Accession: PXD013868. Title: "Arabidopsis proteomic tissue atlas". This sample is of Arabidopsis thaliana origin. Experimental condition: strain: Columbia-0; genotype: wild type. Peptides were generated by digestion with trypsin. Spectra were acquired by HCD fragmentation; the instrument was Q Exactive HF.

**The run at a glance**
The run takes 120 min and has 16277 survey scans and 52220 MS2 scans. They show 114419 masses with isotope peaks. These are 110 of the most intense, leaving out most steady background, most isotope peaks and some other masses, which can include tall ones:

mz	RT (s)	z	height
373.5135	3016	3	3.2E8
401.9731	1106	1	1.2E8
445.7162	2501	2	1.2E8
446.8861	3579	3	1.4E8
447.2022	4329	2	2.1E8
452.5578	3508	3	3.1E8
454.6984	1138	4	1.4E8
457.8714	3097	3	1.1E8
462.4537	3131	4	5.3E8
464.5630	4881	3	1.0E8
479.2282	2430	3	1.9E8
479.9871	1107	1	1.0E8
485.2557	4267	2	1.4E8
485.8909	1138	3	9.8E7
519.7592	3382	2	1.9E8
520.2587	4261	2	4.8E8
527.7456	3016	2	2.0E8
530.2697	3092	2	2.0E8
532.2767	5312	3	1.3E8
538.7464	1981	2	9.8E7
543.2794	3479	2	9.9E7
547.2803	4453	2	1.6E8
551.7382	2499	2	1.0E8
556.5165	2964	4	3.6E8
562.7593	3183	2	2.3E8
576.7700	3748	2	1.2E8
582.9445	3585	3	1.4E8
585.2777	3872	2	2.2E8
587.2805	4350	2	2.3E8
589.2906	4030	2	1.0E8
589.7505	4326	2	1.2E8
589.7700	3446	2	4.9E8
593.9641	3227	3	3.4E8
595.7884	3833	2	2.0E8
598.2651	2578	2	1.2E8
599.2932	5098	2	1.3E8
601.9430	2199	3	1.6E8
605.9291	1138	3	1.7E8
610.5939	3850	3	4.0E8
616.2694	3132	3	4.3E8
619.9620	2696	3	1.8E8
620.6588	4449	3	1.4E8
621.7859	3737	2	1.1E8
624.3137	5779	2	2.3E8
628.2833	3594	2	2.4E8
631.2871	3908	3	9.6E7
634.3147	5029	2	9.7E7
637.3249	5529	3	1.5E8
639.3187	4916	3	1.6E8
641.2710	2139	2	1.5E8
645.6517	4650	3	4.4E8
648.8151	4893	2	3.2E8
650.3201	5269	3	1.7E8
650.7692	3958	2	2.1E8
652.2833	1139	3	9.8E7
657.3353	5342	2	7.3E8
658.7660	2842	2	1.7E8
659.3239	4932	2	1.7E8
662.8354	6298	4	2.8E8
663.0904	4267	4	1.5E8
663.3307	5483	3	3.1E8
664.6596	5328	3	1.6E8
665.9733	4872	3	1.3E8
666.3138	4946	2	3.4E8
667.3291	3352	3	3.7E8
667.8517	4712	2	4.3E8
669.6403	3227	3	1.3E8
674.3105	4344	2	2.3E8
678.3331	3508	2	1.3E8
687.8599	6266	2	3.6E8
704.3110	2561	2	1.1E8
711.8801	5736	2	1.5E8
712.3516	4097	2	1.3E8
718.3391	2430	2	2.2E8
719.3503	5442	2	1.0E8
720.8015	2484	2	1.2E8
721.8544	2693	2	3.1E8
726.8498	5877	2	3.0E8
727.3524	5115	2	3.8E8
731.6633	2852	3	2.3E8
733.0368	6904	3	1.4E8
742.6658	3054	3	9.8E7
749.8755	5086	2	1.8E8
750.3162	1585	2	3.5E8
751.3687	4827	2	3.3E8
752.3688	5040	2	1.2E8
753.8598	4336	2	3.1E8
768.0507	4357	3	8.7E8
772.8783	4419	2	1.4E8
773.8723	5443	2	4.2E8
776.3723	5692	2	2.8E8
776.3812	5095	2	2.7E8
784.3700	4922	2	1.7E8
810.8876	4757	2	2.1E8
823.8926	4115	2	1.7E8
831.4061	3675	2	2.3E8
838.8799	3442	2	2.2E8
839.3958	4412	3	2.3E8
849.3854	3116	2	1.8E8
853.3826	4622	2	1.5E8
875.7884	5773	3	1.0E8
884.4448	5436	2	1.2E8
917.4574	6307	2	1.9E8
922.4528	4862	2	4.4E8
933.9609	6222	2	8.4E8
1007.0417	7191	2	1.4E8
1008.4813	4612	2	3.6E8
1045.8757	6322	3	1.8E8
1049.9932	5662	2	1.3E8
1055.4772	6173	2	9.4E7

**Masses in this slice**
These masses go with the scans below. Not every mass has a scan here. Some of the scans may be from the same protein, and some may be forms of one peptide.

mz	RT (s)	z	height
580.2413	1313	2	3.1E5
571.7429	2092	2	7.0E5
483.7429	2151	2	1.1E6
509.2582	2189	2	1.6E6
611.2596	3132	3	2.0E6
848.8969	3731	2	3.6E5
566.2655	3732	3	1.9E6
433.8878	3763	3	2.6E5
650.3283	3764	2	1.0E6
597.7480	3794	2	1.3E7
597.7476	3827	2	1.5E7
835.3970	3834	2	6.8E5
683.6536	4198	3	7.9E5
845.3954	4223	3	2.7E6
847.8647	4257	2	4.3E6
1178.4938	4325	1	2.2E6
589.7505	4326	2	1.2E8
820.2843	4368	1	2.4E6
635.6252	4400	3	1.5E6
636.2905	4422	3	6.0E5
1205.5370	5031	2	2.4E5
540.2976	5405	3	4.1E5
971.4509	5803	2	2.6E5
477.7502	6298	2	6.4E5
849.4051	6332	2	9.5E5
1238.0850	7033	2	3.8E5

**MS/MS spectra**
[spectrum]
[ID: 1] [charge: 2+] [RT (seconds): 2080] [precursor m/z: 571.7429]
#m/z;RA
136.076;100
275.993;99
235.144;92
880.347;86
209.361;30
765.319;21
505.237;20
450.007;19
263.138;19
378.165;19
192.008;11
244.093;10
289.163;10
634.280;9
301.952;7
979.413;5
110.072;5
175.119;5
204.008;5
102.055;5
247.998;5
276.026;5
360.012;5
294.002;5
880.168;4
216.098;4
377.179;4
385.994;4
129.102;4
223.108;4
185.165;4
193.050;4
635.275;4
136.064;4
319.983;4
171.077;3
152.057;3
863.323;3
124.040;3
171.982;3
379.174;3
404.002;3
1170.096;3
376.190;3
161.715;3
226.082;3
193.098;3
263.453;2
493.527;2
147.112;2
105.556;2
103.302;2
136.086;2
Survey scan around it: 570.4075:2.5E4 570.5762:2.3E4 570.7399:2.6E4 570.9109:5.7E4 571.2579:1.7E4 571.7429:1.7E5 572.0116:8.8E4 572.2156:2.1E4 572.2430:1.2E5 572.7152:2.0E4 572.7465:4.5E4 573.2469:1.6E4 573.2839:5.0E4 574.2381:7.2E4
Candidate sequences:
#1 YVDMESENR [0.99]
Protein: hypothetical protein (AT9943_LOCUS16070, A0A7G2F1S7)
Peak annotations:
m/z 102.06: imm E
m/z 136.08: imm Y
m/z 175.12: y1
m/z 216.10: int. EN-CO
m/z 226.08: int. EN-H2O
m/z 235.14: a2
m/z 244.09: int. EN
m/z 263.14: b2
m/z 289.16: y2
m/z 378.17: b3
m/z 505.24: y4
m/z 634.28: y5
m/z 765.32: y6
m/z 863.32: y7-NH3
m/z 880.35: y7
m/z 979.41: y8

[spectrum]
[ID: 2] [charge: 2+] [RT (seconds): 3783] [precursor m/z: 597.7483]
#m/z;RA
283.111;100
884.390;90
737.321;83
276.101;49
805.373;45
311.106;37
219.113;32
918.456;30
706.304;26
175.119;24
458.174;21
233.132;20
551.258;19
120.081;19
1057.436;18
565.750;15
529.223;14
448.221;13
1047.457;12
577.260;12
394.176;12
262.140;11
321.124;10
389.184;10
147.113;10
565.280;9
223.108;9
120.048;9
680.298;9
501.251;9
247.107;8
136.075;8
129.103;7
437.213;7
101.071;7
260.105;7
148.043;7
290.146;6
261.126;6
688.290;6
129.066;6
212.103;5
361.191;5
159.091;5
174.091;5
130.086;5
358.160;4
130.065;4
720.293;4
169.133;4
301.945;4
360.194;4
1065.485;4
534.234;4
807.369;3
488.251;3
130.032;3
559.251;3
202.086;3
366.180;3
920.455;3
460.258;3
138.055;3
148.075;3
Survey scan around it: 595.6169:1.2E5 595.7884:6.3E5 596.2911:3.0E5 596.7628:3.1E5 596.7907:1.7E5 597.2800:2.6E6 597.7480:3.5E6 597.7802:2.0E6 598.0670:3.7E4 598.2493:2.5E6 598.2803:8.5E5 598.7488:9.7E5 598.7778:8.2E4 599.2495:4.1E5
Candidate sequences:
#1 M[Oxidation]YFGENFDR [0.99]
Protein: Berberine bridge enzyme-like 2 (At1g11770, Q9SA99)
Peak annotations:
m/z 120.05: a1
m/z 120.08: imm F
m/z 136.08: imm Y
m/z 175.12: y1
m/z 247.11: b2-CH4SO
m/z 283.11: a2
m/z 290.15: y2
m/z 311.11: b2
m/z 394.18: b3-CH4SO
m/z 437.21: y3
m/z 458.17: b3
m/z 534.23: y4-NH3
m/z 551.26: y4
m/z 565.75: p-CH4SO++
m/z 680.30: y5
m/z 720.29: y6-NH3
m/z 737.32: y6
m/z 884.39: y7
m/z 1047.46: y8
Probable second peptide in the scan: GAM[Oxidation]IVEEWDK [z=2] - b2 129.07, y1 147.11, y2 262.14, b3 276.10, b4 389.18, y3 448.22, b5 488.25, y4 577.26, y5 706.30, y6 805.37, y7 918.46, y8 1065.49

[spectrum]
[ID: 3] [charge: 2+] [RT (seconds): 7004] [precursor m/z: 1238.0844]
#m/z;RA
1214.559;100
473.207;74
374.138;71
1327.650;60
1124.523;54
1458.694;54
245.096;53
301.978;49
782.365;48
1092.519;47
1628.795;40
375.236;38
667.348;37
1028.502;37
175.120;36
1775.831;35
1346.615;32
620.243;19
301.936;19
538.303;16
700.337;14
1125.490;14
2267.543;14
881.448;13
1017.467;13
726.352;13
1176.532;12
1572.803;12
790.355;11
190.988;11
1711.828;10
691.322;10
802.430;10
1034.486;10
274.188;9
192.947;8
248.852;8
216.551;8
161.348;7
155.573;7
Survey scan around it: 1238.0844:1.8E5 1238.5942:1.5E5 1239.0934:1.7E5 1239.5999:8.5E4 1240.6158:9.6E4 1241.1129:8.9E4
Candidate sequences:
#1 AGVPM[Oxidation]EVM[Oxidation]GLMLGEFVDEYTVR [0.99]
Protein: 26S proteasome non-ATPase regulatory subunit 14 homolog (RPN11, Q9LT08)
Peak annotations:
m/z 175.12: y1
m/z 245.10: int. PM[Oxidation]
m/z 274.19: y2
m/z 374.14: int. PM[Oxidation]E
m/z 375.24: y3
m/z 473.21: int. VPM[Oxidation]E
m/z 538.30: y4
m/z 620.24: int. PM[Oxidation]EVM[Oxidation]
m/z 667.35: y5
m/z 700.34: b7
m/z 782.37: y6
m/z 881.45: y7
m/z 1017.47: b10
m/z 1028.50: y8
m/z 1092.52: y19-CH4SO++
m/z 1124.52: y19++
m/z 1214.56: y10
m/z 1327.65: y11
m/z 1458.69: y12
m/z 1628.80: y14
m/z 1711.83: y15-CH4SO
m/z 1775.83: y15

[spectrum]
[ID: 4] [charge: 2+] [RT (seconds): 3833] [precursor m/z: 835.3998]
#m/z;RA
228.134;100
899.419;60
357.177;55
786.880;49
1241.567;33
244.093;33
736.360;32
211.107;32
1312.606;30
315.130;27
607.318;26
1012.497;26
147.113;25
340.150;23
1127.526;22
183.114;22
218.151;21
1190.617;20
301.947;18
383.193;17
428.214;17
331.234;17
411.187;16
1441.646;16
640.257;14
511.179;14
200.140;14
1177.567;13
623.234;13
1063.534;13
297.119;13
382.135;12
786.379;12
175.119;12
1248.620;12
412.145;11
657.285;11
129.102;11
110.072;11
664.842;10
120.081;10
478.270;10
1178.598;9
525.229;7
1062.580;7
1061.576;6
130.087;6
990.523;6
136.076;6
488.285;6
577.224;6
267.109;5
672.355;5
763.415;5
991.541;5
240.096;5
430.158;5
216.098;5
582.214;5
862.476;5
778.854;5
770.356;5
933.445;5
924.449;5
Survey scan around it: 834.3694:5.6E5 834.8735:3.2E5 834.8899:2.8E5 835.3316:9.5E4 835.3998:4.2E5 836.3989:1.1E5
Candidate sequences:
#1 LNEANDLYEEM[Oxidation]LAK selected as M+1 [0.99]
Protein: Autophagy-related protein 16 (ATG16, Q6NNP0)
Peak annotations:
m/z 129.10: y1-H2O
m/z 130.09: y1-NH3
m/z 136.08: imm Y
m/z 147.11: y1
m/z 200.14: a2
m/z 211.11: b2-NH3
m/z 216.10: int. NE-CO
m/z 218.15: y2
m/z 228.13: b2
m/z 244.09: int. NE
m/z 297.12: int. NEA-H2O
m/z 315.13: int. NEA
m/z 331.23: y3
m/z 340.15: b3-NH3
m/z 357.18: b3
m/z 411.19: b4-NH3
m/z 428.21: b4
m/z 430.16: int. EAND
m/z 478.27: y4
m/z 525.23: b5-NH3
m/z 607.32: y5
m/z 640.26: b6-NH3
m/z 657.29: b6
m/z 672.36: y6-CH4SO
m/z 736.36: y6
m/z 770.36: b7
m/z 899.42: y7
m/z 933.45: b8
m/z 1012.50: y8
m/z 1063.53: y9-CH4SO
m/z 1127.53: y9
m/z 1177.57: y10-CH4SO
m/z 1241.57: y10
m/z 1248.62: y11-CH4SO
m/z 1312.61: y11
m/z 1441.65: y12

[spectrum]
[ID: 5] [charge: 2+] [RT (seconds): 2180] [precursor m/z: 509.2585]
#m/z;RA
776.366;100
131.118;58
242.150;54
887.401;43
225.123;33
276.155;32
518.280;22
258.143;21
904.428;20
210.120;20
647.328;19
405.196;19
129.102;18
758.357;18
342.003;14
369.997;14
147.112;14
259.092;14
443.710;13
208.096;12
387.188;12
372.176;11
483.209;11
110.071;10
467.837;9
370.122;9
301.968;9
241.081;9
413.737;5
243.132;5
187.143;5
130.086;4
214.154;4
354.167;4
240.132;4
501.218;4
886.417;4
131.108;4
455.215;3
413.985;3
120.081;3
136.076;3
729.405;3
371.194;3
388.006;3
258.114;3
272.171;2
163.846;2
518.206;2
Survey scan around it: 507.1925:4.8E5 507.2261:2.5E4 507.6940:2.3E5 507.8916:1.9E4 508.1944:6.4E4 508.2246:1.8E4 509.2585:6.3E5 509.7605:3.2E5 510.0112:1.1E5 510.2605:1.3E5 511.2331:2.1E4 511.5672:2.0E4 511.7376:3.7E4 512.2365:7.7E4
Candidate sequences:
#1 LQEELEEK [0.99]
Protein: Autophagy-related protein 16 (ATG16, Q6NNP0)
Peak annotations:
m/z 129.10: y1-H2O
m/z 130.09: y1-NH3
m/z 147.11: y1
m/z 214.15: a2
m/z 225.12: b2-NH3
m/z 241.08: int. EE-H2O
m/z 242.15: b2
m/z 243.13: int. EL
m/z 258.14: y2-H2O
m/z 259.09: int. EE
m/z 276.16: y2
m/z 354.17: b3-NH3
m/z 371.19: b3
m/z 372.18: int. EEL
m/z 387.19: y3-H2O
m/z 405.20: y3
m/z 443.71: y7-H2O++
m/z 483.21: b4-NH3
m/z 501.22: int. EELE
m/z 518.28: y4
m/z 647.33: y5
m/z 758.36: y6-H2O
m/z 776.37: y6
m/z 886.42: y7-H2O
m/z 887.40: y7-NH3
m/z 904.43: y7

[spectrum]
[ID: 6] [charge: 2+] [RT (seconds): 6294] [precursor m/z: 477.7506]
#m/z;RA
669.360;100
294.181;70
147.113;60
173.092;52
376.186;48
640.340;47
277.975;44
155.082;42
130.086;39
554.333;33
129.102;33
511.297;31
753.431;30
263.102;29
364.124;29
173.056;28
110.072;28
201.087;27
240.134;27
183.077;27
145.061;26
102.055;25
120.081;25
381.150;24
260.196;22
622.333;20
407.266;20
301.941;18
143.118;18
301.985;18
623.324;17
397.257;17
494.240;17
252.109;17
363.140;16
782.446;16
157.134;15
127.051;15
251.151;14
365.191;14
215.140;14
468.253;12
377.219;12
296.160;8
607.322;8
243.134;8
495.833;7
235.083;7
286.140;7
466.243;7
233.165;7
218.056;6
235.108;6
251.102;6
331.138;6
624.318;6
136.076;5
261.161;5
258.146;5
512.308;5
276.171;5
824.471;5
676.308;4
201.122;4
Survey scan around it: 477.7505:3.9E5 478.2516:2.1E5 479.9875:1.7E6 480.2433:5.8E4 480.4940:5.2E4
Candidate sequences:
#1 DGLDFLFK [0.99]
Protein: Berberine bridge enzyme-like 2 (At1g11770, Q9SA99)
Peak annotations:
m/z 120.08: imm F
m/z 129.10: y1-H2O
m/z 130.09: y1-NH3
m/z 145.06: a2
m/z 147.11: y1
m/z 173.06: b2
m/z 258.15: a3
m/z 276.17: y2-H2O
m/z 286.14: b3
m/z 294.18: y2
m/z 376.19: int. LDF
m/z 407.27: y3
m/z 554.33: y4
m/z 669.36: y5
m/z 782.45: y6

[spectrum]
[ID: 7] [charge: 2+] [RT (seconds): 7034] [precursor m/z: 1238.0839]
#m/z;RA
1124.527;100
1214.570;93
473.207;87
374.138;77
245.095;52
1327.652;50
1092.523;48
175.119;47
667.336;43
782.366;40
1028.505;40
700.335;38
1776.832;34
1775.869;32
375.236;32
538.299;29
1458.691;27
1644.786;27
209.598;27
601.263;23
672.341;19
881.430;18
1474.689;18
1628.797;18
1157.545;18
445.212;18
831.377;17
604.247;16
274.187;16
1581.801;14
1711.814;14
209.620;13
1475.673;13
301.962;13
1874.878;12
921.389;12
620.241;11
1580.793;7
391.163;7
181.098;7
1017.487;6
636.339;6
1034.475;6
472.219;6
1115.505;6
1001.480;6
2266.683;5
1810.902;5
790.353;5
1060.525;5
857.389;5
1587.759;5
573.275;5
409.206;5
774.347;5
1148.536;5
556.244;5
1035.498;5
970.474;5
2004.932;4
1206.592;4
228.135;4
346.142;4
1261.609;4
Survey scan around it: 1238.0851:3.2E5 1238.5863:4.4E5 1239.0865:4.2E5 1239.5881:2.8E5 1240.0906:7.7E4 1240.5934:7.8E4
Same precursor as scan 3. A modification may sit on another residue here, which would move the fragments between the two sites. The peaks in common include that scan's y5, y6, y7, y8, y10, y11, y15 and y19++.
Candidate sequences:
#1 AGVPM[Oxidation]EVMGLM[Oxidation]LGEFVDEYTVR [0.98]
Protein: 26S proteasome non-ATPase regulatory subunit 14 homolog (RPN11, Q9LT08)
Peak annotations:
m/z 175.12: y1
m/z 228.14: b3
m/z 245.10: int. PM[Oxidation]
m/z 274.19: y2
m/z 374.14: int. PM[Oxidation]E
m/z 375.24: y3
m/z 472.22: b5
m/z 473.21: int. VPM[Oxidation]E
m/z 538.30: y4
m/z 601.26: b6
m/z 604.25: int. PM[Oxidation]EVM
m/z 636.34: b7-CH4SO
m/z 667.34: y5
m/z 672.34: a7
m/z 700.34: b7
m/z 782.37: y6
m/z 831.38: b8
m/z 881.43: y7
m/z 1001.48: b10
m/z 1028.51: y8
m/z 1092.52: y19-CH4SO++
m/z 1115.51: y19-H2O++
m/z 1124.53: y19++
m/z 1148.54: b11
m/z 1157.55: y9
m/z 1214.57: y10
m/z 1261.61: b12
m/z 1327.65: y11
m/z 1474.69: y12
m/z 1580.79: y14-CH4SO
m/z 1587.76: y13
m/z 1644.79: y14
m/z 1775.87: y15
m/z 1810.90: y16-CH4SO
m/z 1874.88: y16

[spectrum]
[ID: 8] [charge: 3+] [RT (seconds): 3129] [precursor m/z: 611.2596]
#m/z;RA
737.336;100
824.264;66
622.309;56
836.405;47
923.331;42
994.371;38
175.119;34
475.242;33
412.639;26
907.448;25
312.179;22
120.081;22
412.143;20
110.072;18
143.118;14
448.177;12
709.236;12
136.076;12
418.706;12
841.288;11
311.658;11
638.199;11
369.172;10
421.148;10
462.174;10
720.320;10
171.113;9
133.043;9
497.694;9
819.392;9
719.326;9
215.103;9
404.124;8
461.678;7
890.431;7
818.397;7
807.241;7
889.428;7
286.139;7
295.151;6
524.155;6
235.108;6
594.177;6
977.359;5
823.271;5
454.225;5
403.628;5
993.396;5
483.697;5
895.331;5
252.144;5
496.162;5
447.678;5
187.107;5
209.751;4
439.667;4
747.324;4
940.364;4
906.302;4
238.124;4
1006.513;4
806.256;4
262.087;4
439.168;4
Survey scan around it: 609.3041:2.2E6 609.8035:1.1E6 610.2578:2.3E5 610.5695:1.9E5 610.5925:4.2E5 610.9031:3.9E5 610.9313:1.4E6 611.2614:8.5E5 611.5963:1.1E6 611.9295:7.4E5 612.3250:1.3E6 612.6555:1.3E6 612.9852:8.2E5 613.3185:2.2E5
Candidate sequences: unknown

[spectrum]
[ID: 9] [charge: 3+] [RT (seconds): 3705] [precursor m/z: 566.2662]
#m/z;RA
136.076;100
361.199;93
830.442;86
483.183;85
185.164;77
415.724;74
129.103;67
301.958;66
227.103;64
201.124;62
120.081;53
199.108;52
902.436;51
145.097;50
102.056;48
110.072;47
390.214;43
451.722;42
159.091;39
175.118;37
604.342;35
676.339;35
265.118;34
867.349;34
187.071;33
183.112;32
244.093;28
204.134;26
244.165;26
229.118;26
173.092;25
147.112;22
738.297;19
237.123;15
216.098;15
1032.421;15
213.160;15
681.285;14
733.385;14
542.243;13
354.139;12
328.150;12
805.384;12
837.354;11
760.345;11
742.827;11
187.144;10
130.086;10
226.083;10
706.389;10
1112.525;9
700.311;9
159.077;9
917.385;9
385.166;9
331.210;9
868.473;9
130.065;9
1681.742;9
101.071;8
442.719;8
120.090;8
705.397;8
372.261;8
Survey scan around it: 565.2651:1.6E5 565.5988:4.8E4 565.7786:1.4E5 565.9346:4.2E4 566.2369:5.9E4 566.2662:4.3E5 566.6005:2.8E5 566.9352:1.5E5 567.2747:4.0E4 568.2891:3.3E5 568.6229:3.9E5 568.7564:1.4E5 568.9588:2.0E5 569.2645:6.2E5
Candidate sequences:
#1 DTHEPTGEPETLWGK [0.99]
Protein: DExH-box ATP-dependent RNA helicase DExH12 (BRR2A, Q9SYP1)
Peak annotations:
m/z 102.06: imm E
m/z 110.07: imm H
m/z 129.10: y1-H2O
m/z 130.09: y1-NH3
m/z 147.11: y1
m/z 159.09: imm W
m/z 204.13: y2
m/z 328.15: int. EPT
m/z 354.14: b3
m/z 390.21: y3
m/z 415.72: y7++
m/z 483.18: b4
m/z 604.34: y5
m/z 681.29: b6
m/z 733.39: y6
m/z 738.30: b7
m/z 830.44: y7
m/z 867.35: b8

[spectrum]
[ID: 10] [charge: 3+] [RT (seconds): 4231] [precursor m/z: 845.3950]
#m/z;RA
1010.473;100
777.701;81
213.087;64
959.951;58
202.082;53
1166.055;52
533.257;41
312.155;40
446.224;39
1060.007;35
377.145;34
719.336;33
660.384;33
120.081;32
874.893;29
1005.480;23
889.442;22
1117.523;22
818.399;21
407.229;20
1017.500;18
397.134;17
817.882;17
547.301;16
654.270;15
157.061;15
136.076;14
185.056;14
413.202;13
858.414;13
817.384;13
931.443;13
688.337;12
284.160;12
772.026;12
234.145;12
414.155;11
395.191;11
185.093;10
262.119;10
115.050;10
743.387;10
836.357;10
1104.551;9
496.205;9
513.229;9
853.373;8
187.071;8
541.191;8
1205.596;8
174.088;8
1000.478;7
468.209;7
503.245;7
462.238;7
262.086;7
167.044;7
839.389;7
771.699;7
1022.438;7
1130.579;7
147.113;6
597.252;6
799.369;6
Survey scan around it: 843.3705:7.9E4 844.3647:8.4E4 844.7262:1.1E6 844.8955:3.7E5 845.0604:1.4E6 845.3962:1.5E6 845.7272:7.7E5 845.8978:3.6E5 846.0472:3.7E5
Candidate sequences:
#1 SNPDVTGLDEEGRGESNDLPQFR selected as M+2 [0.99]
Protein: Serine/threonine-protein kinase BSK8 (BSK8, Q9FHD7)
Peak annotations:
m/z 120.08: imm F
m/z 174.09: a2
m/z 185.06: b2-NH3
m/z 185.09: int. PD-CO
m/z 187.07: int. EG
m/z 202.08: b2
m/z 213.09: int. PD
m/z 312.16: int. PDV
m/z 397.13: b4-NH3
m/z 413.20: int. PDVT
m/z 414.16: b4
m/z 496.21: b5-NH3
m/z 513.23: b5
m/z 547.30: y4
m/z 597.25: b6-NH3
m/z 654.27: b7-NH3
m/z 660.38: y5
m/z 688.34: y12++
m/z 777.70: y21+++
m/z 817.38: y14++
m/z 817.88: y14++ isotope
m/z 874.89: y15++
m/z 889.44: y7
m/z 931.44: y16++
m/z 959.95: y17++
m/z 1010.47: y18++
m/z 1060.01: y19++
m/z 1117.52: y20++
m/z 1166.06: y21++

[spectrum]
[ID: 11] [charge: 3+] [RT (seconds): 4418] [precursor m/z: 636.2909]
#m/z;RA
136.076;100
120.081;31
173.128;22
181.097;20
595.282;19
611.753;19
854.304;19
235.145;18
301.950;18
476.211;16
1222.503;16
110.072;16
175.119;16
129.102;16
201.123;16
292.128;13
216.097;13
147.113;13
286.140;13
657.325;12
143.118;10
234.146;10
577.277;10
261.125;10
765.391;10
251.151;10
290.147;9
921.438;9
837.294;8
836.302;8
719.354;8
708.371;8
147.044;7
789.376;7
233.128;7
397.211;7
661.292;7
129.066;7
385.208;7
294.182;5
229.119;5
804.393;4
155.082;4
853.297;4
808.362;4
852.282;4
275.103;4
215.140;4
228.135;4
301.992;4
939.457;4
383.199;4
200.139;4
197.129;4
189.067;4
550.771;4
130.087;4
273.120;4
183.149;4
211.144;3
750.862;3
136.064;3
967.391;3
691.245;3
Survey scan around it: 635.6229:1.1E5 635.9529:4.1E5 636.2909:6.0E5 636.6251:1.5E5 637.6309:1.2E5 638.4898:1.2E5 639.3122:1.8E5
Candidate sequences:
#1 YQN[Deamidated]LGC[Carbamidomethyl]HDIFPYYSK selected as M+1 [0.65]
#2 YQNLGC[Carbamidomethyl]HDIFPYYSK selected as M+2 [0.20]
Either deamidation, or the instrument picked a heavier isotope.
Protein: E3 ubiquitin-protein ligase SINAT2 (SINAT2, Q9M2P4)
Peak annotations for the leading candidate:
m/z 110.07: imm H
m/z 120.08: imm F
m/z 129.10: y1-H2O
m/z 130.09: y1-NH3
m/z 136.08: imm Y
m/z 147.11: y1
m/z 234.15: y2
m/z 275.10: b2-NH3
m/z 286.14: int. N[Deamidated]LG
m/z 292.13: b2
m/z 397.21: y3
m/z 657.33: y5
m/z 804.39: y6

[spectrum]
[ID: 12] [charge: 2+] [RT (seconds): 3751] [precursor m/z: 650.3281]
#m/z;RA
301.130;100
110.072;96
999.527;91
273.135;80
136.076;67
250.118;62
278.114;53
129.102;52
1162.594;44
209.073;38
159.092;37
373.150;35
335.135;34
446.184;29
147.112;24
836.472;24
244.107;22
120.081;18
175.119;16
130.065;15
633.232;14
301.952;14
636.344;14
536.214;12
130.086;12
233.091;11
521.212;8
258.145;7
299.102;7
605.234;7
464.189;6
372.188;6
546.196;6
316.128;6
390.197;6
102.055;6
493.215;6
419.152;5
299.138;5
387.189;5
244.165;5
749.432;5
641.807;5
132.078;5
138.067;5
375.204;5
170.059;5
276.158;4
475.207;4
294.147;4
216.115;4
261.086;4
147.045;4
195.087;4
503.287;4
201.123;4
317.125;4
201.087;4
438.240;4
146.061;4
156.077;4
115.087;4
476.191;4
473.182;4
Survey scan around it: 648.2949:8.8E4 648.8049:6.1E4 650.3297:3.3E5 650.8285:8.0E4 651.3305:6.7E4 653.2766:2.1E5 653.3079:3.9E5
Candidate sequences:
#1 HYYSIAINYR [0.99]
Protein: 26S proteasome non-ATPase regulatory subunit 14 homolog (RPN11, Q9LT08)
Peak annotations:
m/z 110.07: imm H
m/z 136.08: imm Y
m/z 175.12: y1
m/z 201.12: int. SI
m/z 250.12: int. NY-CO
m/z 273.14: a2
m/z 278.11: int. NY
m/z 301.13: b2
m/z 446.18: b3-H2O
m/z 464.19: b3
m/z 636.34: y5
m/z 641.81: p-NH3++
m/z 749.43: y6
m/z 836.47: y7
m/z 999.53: y8
m/z 1162.59: y9

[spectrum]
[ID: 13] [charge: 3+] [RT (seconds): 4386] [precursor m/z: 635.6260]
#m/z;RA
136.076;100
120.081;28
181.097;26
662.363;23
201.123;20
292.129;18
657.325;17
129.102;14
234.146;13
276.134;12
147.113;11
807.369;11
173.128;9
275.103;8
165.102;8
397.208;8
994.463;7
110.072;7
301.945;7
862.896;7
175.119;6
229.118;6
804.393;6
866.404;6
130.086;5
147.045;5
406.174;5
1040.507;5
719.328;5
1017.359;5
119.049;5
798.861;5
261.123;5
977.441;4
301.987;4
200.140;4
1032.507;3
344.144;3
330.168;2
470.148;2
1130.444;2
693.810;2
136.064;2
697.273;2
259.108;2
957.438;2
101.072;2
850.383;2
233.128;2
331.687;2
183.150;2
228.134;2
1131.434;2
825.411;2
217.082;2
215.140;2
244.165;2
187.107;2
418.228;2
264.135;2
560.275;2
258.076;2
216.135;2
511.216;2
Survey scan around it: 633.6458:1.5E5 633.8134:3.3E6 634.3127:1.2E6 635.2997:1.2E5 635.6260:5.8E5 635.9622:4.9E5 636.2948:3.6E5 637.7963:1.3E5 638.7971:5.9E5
Candidate sequences:
#1 YQNLGC[Carbamidomethyl]HDIFPYYSK [0.99]
Protein: E3 ubiquitin-protein ligase SINAT2 (SINAT2, Q9M2P4)
Peak annotations:
m/z 101.07: imm Q
m/z 110.07: imm H
m/z 120.08: imm F
m/z 129.10: y1-H2O
m/z 130.09: y1-NH3
m/z 136.08: imm Y
m/z 147.11: y1
m/z 200.14: int. NL-CO
m/z 201.12: int. DI-CO
m/z 216.14: y2-H2O
m/z 228.13: int. NL
m/z 229.12: int. DI
m/z 233.13: int. PY-CO
m/z 234.15: y2
m/z 261.12: int. PY
m/z 264.14: a2
m/z 275.10: b2-NH3
m/z 292.13: b2
m/z 397.21: y3
m/z 406.17: b3
m/z 470.15: int. GC[Carbamidomethyl]HD
m/z 511.22: int. PYYS
m/z 560.28: y4
m/z 657.33: y5
m/z 693.81: y11++
m/z 798.86: y13-NH3++
m/z 804.39: y6
m/z 807.37: y13++
m/z 862.90: y14-NH3++
m/z 1032.51: y8

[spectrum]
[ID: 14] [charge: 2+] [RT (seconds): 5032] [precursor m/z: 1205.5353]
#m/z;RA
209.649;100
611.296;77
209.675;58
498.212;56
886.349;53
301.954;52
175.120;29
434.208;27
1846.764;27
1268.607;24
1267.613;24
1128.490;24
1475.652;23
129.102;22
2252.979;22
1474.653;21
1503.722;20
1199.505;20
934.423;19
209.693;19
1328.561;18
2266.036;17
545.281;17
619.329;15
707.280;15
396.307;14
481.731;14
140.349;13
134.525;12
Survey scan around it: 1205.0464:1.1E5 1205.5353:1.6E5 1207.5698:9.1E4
Candidate sequences:
#1 YGVNKGDEAFQAEIC[Carbamidomethyl]DIYC[Carbamidomethyl]R selected as M+2 [0.95]
Protein: Protein TIC110, chloroplastic (TIC110, Q8LPR9)
Peak annotations:
m/z 175.12: y1
m/z 434.21: b4
m/z 498.21: y3
m/z 545.28: b5-NH3
m/z 611.30: y4
m/z 619.33: b6
m/z 886.35: y6
m/z 934.42: b9
m/z 1128.49: y8
m/z 1199.51: y9
m/z 1474.65: y11
m/z 1475.65: y11 isotope
m/z 1846.76: y15

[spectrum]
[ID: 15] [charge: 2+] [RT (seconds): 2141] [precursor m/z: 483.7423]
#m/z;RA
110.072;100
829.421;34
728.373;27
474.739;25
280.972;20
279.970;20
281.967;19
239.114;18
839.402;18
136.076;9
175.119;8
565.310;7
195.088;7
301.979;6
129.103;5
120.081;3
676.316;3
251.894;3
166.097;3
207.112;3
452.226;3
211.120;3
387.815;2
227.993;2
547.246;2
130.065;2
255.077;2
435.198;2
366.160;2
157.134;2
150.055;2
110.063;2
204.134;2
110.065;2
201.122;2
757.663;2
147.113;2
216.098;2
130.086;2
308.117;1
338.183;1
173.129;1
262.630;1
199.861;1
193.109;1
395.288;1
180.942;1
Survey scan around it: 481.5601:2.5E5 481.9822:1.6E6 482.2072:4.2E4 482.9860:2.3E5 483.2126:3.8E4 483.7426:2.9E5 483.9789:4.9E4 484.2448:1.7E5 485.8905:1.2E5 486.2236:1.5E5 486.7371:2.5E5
Candidate sequences:
#1 HTYLNYR [0.50]
#2 HTYINYR [0.50]
The I/L forms fit the peaks equally well.
Protein: Berberine bridge enzyme-like 2 (At1g11770, Q9SA99) (or a close relative)
Peak annotations for the leading candidate:
m/z 110.07: imm H
m/z 136.08: imm Y
m/z 175.12: y1
m/z 211.12: a2
m/z 239.11: b2
m/z 338.18: y2
m/z 435.20: y3-NH3
m/z 452.23: y3
m/z 474.74: p-H2O++
m/z 565.31: y4
m/z 728.37: y5
m/z 829.42: y6

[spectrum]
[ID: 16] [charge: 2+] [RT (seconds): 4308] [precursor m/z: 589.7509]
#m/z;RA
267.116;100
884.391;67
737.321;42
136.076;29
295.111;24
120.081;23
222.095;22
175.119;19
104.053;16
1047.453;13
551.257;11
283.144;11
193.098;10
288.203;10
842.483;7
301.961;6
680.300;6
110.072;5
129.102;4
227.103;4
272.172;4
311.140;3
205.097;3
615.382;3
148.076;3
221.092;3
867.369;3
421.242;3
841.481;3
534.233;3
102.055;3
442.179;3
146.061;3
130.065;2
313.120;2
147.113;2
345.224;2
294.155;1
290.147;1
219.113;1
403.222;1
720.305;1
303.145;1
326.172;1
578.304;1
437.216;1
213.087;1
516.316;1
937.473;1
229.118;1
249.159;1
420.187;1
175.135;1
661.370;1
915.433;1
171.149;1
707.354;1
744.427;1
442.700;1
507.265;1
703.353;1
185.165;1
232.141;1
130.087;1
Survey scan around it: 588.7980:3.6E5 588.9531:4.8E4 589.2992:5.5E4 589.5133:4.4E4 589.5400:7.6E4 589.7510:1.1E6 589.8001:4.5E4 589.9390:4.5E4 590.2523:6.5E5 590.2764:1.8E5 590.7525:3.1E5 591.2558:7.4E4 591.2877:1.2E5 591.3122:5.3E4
Against scan 2, this peptide measures about 15.99 Da lighter. The peaks in common include that scan's y1, y2, y3, y4, y5, y6, y7 and y8. Shifted by that mass: scan 2's b2 to 295.11, b3 to 442.18.
Candidate sequences:
#1 MYFGENFDR [0.99]
Protein: Berberine bridge enzyme-like 2 (At1g11770, Q9SA99)
Peak annotations:
m/z 102.06: imm E
m/z 104.05: imm M
m/z 120.08: imm F
m/z 136.08: imm Y
m/z 175.12: y1
m/z 205.10: int. FG
m/z 267.12: a2
m/z 283.14: int. YF-CO
m/z 290.15: y2
m/z 295.11: b2
m/z 311.14: int. YF
m/z 420.19: y3-NH3
m/z 437.22: y3
m/z 442.18: b3
m/z 442.70: y7++
m/z 534.23: y4-NH3
m/z 551.26: y4
m/z 680.30: y5
m/z 737.32: y6
m/z 867.37: y7-NH3
m/z 884.39: y7
m/z 1047.45: y8
Probable second peptide in the scan: GYDPEVIDIR [z=2] - b2 221.09, y2 288.20, y4 516.32, y5 615.38, y6 744.43, y7 841.48

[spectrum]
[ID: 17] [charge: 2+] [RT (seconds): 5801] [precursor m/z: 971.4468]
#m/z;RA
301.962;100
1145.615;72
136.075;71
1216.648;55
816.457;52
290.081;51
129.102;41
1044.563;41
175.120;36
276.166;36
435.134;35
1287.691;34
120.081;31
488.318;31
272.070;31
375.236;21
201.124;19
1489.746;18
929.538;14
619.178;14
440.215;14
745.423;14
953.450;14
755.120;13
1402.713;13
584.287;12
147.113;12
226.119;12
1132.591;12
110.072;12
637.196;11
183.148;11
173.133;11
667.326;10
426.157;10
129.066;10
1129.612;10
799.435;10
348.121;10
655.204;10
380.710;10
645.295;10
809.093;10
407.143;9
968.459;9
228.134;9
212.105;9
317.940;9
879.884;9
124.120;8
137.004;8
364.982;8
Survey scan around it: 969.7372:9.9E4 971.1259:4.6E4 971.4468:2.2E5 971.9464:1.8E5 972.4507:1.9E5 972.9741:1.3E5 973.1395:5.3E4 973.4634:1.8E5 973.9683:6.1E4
Candidate sequences:
#1 EC[Carbamidomethyl]YSDAATDLAQELVTR [0.99]
Protein: Cytokinin riboside 5'-monophosphate phosphoribohydrolase LOG5 (LOG5, Q8LBB7)
Peak annotations:
m/z 136.08: imm Y
m/z 175.12: y1
m/z 201.12: int. VT
m/z 272.07: b2-H2O
m/z 276.17: y2
m/z 290.08: b2
m/z 375.24: y3
m/z 435.13: b3-H2O
m/z 488.32: y4
m/z 637.20: b5-H2O
m/z 655.20: b5
m/z 745.42: y6
m/z 799.44: y7-NH3
m/z 816.46: y7
m/z 929.54: y8
m/z 1044.56: y9
m/z 1145.62: y10
m/z 1216.65: y11
m/z 1287.69: y12
m/z 1402.71: y13
m/z 1489.75: y14

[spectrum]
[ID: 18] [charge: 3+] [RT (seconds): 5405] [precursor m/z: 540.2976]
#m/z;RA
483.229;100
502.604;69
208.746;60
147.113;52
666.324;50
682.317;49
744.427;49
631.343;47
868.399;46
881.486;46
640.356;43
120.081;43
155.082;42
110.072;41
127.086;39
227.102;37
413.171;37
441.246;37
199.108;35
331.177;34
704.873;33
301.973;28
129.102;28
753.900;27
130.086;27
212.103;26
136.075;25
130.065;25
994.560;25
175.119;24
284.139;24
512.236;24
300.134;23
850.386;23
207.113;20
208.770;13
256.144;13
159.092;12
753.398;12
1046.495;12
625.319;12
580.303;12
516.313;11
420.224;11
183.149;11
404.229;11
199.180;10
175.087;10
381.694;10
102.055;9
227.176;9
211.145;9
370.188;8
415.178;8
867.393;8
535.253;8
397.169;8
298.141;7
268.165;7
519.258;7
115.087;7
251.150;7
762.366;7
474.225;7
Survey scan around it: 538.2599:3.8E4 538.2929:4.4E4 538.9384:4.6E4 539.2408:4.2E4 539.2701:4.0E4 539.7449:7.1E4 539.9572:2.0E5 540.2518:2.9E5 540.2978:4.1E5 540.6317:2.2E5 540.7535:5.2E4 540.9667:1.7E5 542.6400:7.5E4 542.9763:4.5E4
Candidate sequences:
#1 IPEADVIHLDELVR [0.99]
Protein: Putative clathrin assembly protein At1g14686 (At1g14686, Q9LQW4)
Peak annotations:
m/z 102.06: imm E
m/z 110.07: imm H
m/z 175.12: y1
m/z 183.15: a2
m/z 211.15: b2
m/z 298.14: int. PEA
m/z 441.25: y7++
m/z 502.60: y13+++
m/z 512.24: int. PEADV
m/z 516.31: y4
m/z 625.32: b6
m/z 631.34: y5
m/z 640.36: y11++
m/z 704.87: y12++
m/z 744.43: y6
m/z 753.40: y13++
m/z 881.49: y7
m/z 994.56: y8

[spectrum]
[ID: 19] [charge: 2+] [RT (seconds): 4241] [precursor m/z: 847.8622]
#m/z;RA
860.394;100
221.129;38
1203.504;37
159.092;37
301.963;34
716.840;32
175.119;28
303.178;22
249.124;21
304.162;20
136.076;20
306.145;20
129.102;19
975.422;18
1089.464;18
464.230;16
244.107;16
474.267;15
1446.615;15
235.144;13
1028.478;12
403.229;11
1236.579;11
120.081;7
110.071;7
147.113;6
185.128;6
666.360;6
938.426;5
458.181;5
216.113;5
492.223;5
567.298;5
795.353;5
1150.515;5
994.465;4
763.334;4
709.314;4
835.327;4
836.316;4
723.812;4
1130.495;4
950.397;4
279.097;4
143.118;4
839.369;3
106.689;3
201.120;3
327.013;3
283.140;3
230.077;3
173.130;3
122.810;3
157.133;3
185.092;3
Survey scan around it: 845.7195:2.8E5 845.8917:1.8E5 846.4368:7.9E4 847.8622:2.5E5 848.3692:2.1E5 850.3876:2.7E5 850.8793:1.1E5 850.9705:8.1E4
Candidate sequences:
#1 TFGWNNDPC[Carbamidomethyl]EAVER [0.99]
Protein: Sphingoid long-chain bases kinase 2, mitochondrial (LCKB2, O82359)
Peak annotations:
m/z 120.08: imm F
m/z 159.09: imm W
m/z 175.12: y1
m/z 216.11: int. GW-CO
m/z 221.13: a2
m/z 230.08: int. ND
m/z 244.11: int. GW
m/z 249.12: b2
m/z 304.16: y2
m/z 306.15: b3
m/z 403.23: y3
m/z 464.23: a4
m/z 474.27: y4
m/z 492.22: b4
m/z 723.81: y12++
m/z 763.33: y6
m/z 835.33: b7
m/z 860.39: y7
m/z 975.42: y8
m/z 1089.46: y9
m/z 1203.50: y10
m/z 1446.62: y12

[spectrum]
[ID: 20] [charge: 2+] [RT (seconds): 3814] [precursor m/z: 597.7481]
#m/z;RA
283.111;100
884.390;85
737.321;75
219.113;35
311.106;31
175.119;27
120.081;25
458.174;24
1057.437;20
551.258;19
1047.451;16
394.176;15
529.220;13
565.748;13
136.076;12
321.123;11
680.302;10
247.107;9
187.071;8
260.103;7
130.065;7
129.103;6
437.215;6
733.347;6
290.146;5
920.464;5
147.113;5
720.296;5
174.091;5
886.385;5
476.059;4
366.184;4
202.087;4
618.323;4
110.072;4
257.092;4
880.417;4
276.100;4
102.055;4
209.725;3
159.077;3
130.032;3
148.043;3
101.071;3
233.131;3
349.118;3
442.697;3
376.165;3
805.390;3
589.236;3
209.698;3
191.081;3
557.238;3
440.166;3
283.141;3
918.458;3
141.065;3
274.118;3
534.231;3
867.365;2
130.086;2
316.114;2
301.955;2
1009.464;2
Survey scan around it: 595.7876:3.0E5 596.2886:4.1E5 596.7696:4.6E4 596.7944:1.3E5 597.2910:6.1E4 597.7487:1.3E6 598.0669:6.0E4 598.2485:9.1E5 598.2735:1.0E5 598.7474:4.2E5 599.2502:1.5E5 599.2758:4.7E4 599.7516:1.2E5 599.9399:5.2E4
Same precursor as scan 2. Recurring here: that scan's y1, y2, y3, y4, y5, y6, y7 and y8.
Candidate sequences:
#1 M[Oxidation]YFGENFDR [0.99]
Protein: Berberine bridge enzyme-like 2 (At1g11770, Q9SA99)
Peak annotations:
m/z 102.06: imm E
m/z 120.08: imm F
m/z 136.08: imm Y
m/z 159.08: int. GE-CO
m/z 175.12: y1
m/z 187.07: int. GE
m/z 247.11: b2-CH4SO
m/z 283.11: a2
m/z 290.15: y2
m/z 311.11: b2
m/z 394.18: b3-CH4SO
m/z 437.22: y3
m/z 440.17: b3-H2O
m/z 442.70: y7++
m/z 458.17: b3
m/z 534.23: y4-NH3
m/z 551.26: y4
m/z 565.75: p-CH4SO++
m/z 589.24: p-NH3++
m/z 680.30: y5
m/z 720.30: y6-NH3
m/z 737.32: y6
m/z 867.37: y7-NH3
m/z 884.39: y7
m/z 1047.45: y8

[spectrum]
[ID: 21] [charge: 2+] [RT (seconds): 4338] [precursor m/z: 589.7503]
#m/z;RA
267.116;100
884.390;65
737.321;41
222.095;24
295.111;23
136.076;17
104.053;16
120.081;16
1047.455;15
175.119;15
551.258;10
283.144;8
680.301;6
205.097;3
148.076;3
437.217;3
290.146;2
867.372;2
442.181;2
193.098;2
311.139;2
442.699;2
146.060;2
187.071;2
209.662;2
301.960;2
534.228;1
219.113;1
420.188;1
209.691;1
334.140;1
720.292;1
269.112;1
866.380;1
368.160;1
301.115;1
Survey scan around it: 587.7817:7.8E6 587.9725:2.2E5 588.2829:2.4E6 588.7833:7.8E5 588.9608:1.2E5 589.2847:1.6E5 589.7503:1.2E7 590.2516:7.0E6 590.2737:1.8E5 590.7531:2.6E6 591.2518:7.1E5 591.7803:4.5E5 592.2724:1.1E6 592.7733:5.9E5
Same precursor as scan 16. The peaks in common include that scan's y2, y3, y4, y5, y6, y7, y7++ and y8.
Candidate sequences:
#1 MYFGENFDR [0.99]
Protein: Berberine bridge enzyme-like 2 (At1g11770, Q9SA99)
Peak annotations:
m/z 104.05: imm M
m/z 120.08: imm F
m/z 136.08: imm Y
m/z 175.12: y1
m/z 187.07: int. GE
m/z 205.10: int. FG
m/z 267.12: a2
m/z 283.14: int. YF-CO
m/z 290.15: y2
m/z 295.11: b2
m/z 301.12: int. GEN
m/z 311.14: int. YF
m/z 334.14: int. FGE
m/z 368.16: int. YFG
m/z 420.19: y3-NH3
m/z 437.22: y3
m/z 442.18: b3
m/z 442.70: y7++
m/z 534.23: y4-NH3
m/z 551.26: y4
m/z 680.30: y5
m/z 720.29: y6-NH3
m/z 737.32: y6
m/z 866.38: y7-H2O
m/z 867.37: y7-NH3
m/z 884.39: y7
m/z 1047.46: y8

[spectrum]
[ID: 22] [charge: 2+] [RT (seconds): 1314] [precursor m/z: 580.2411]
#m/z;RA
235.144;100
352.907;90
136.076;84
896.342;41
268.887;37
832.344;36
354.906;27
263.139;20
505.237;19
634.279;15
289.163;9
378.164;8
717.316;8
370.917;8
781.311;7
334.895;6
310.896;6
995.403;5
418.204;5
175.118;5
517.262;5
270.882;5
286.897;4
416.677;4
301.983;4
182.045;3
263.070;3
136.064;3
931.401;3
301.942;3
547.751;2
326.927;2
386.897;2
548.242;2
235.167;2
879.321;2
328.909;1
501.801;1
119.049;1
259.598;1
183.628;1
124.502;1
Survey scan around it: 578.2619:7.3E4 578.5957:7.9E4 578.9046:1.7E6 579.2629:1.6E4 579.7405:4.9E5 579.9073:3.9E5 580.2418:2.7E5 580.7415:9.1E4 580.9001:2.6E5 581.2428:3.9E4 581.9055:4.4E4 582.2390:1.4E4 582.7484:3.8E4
Candidate sequences:
#1 YVDM[Oxidation]ESENR selected as M+1 [0.99]
Protein: hypothetical protein (AT9943_LOCUS16070, A0A7G2F1S7)
Peak annotations:
m/z 136.08: imm Y
m/z 175.12: y1
m/z 235.14: a2
m/z 263.07: int. DM[Oxidation]
m/z 263.14: b2
m/z 289.16: y2
m/z 378.16: b3
m/z 418.20: y3
m/z 505.24: y4
m/z 634.28: y5
m/z 717.32: y6-CH4SO
m/z 781.31: y6
m/z 832.34: y7-CH4SO
m/z 879.32: y7-NH3
m/z 896.34: y7
m/z 995.40: y8

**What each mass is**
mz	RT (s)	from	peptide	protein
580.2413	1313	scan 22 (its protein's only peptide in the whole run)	YVDM[Oxidation]ESENR selected as M+1	hypothetical protein (A0A7G2F1S7) (rests on one peptide)
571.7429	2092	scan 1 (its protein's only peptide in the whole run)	YVDMESENR	hypothetical protein (A0A7G2F1S7) (rests on one peptide)
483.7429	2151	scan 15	HTYLNYR (I or L uncertain)	At1g11770 (or a close relative)
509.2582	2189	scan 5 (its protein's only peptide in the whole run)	LQEELEEK	ATG16 (rests on one peptide)
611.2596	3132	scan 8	unknown	-
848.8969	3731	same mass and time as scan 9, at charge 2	DTHEPTGEPETLWGK	BRR2A
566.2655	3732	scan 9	DTHEPTGEPETLWGK	BRR2A
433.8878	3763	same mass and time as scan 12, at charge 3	HYYSIAINYR	RPN11
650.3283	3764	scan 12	HYYSIAINYR	RPN11
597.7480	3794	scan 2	M[Oxidation]YFGENFDR	At1g11770
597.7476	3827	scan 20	M[Oxidation]YFGENFDR	At1g11770
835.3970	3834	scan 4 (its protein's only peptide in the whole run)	LNEANDLYEEM[Oxidation]LAK selected as M+1	ATG16 (rests on one peptide)
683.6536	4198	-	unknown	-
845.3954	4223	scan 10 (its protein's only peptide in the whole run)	SNPDVTGLDEEGRGESNDLPQFR selected as M+2	BSK8 (rests on one peptide)
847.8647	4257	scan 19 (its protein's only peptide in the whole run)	TFGWNNDPC[Carbamidomethyl]EAVER	LCKB2 (rests on one peptide)
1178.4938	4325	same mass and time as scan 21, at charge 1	MYFGENFDR	At1g11770
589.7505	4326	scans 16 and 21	MYFGENFDR	At1g11770
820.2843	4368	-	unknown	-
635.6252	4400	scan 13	YQNLGC[Carbamidomethyl]HDIFPYYSK	SINAT2
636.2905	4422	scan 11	YQN[Deamidated]LGC[Carbamidomethyl]HDIFPYYSK selected as M+1 (uncertain)	SINAT2
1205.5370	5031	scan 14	YGVNKGDEAFQAEIC[Carbamidomethyl]DIYC[Carbamidomethyl]R selected as M+2	TIC110
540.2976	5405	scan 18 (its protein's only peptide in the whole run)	IPEADVIHLDELVR	At1g14686 (rests on one peptide)
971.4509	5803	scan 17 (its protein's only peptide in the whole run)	EC[Carbamidomethyl]YSDAATDLAQELVTR	LOG5 (rests on one peptide)
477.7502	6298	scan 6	DGLDFLFK	At1g11770
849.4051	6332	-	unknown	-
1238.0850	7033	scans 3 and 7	AGVPM[Oxidation]EVM[Oxidation]GLMLGEFVDEYTVR	RPN11

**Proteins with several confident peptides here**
- Scans 2, 6, 15, 16, 20 and 21: 3 peptides of Berberine bridge enzyme-like 2 (At1g11770, Q9SA99). These scans cover residues 386-393, 469-475 and 498-506 of its 536 residues. 1 of the peptides could also come from a close relative.
- Scans 3, 7 and 12: 2 peptides of 26S proteasome non-ATPase regulatory subunit 14 homolog (RPN11, Q9LT08). These scans cover residues 46-67 and 198-207 of its 308 residues.
- Scans 4 and 5: 2 peptides of Autophagy-related protein 16 (ATG16, Q6NNP0). These scans cover residues 110-117 and 167-180 of its 509 residues.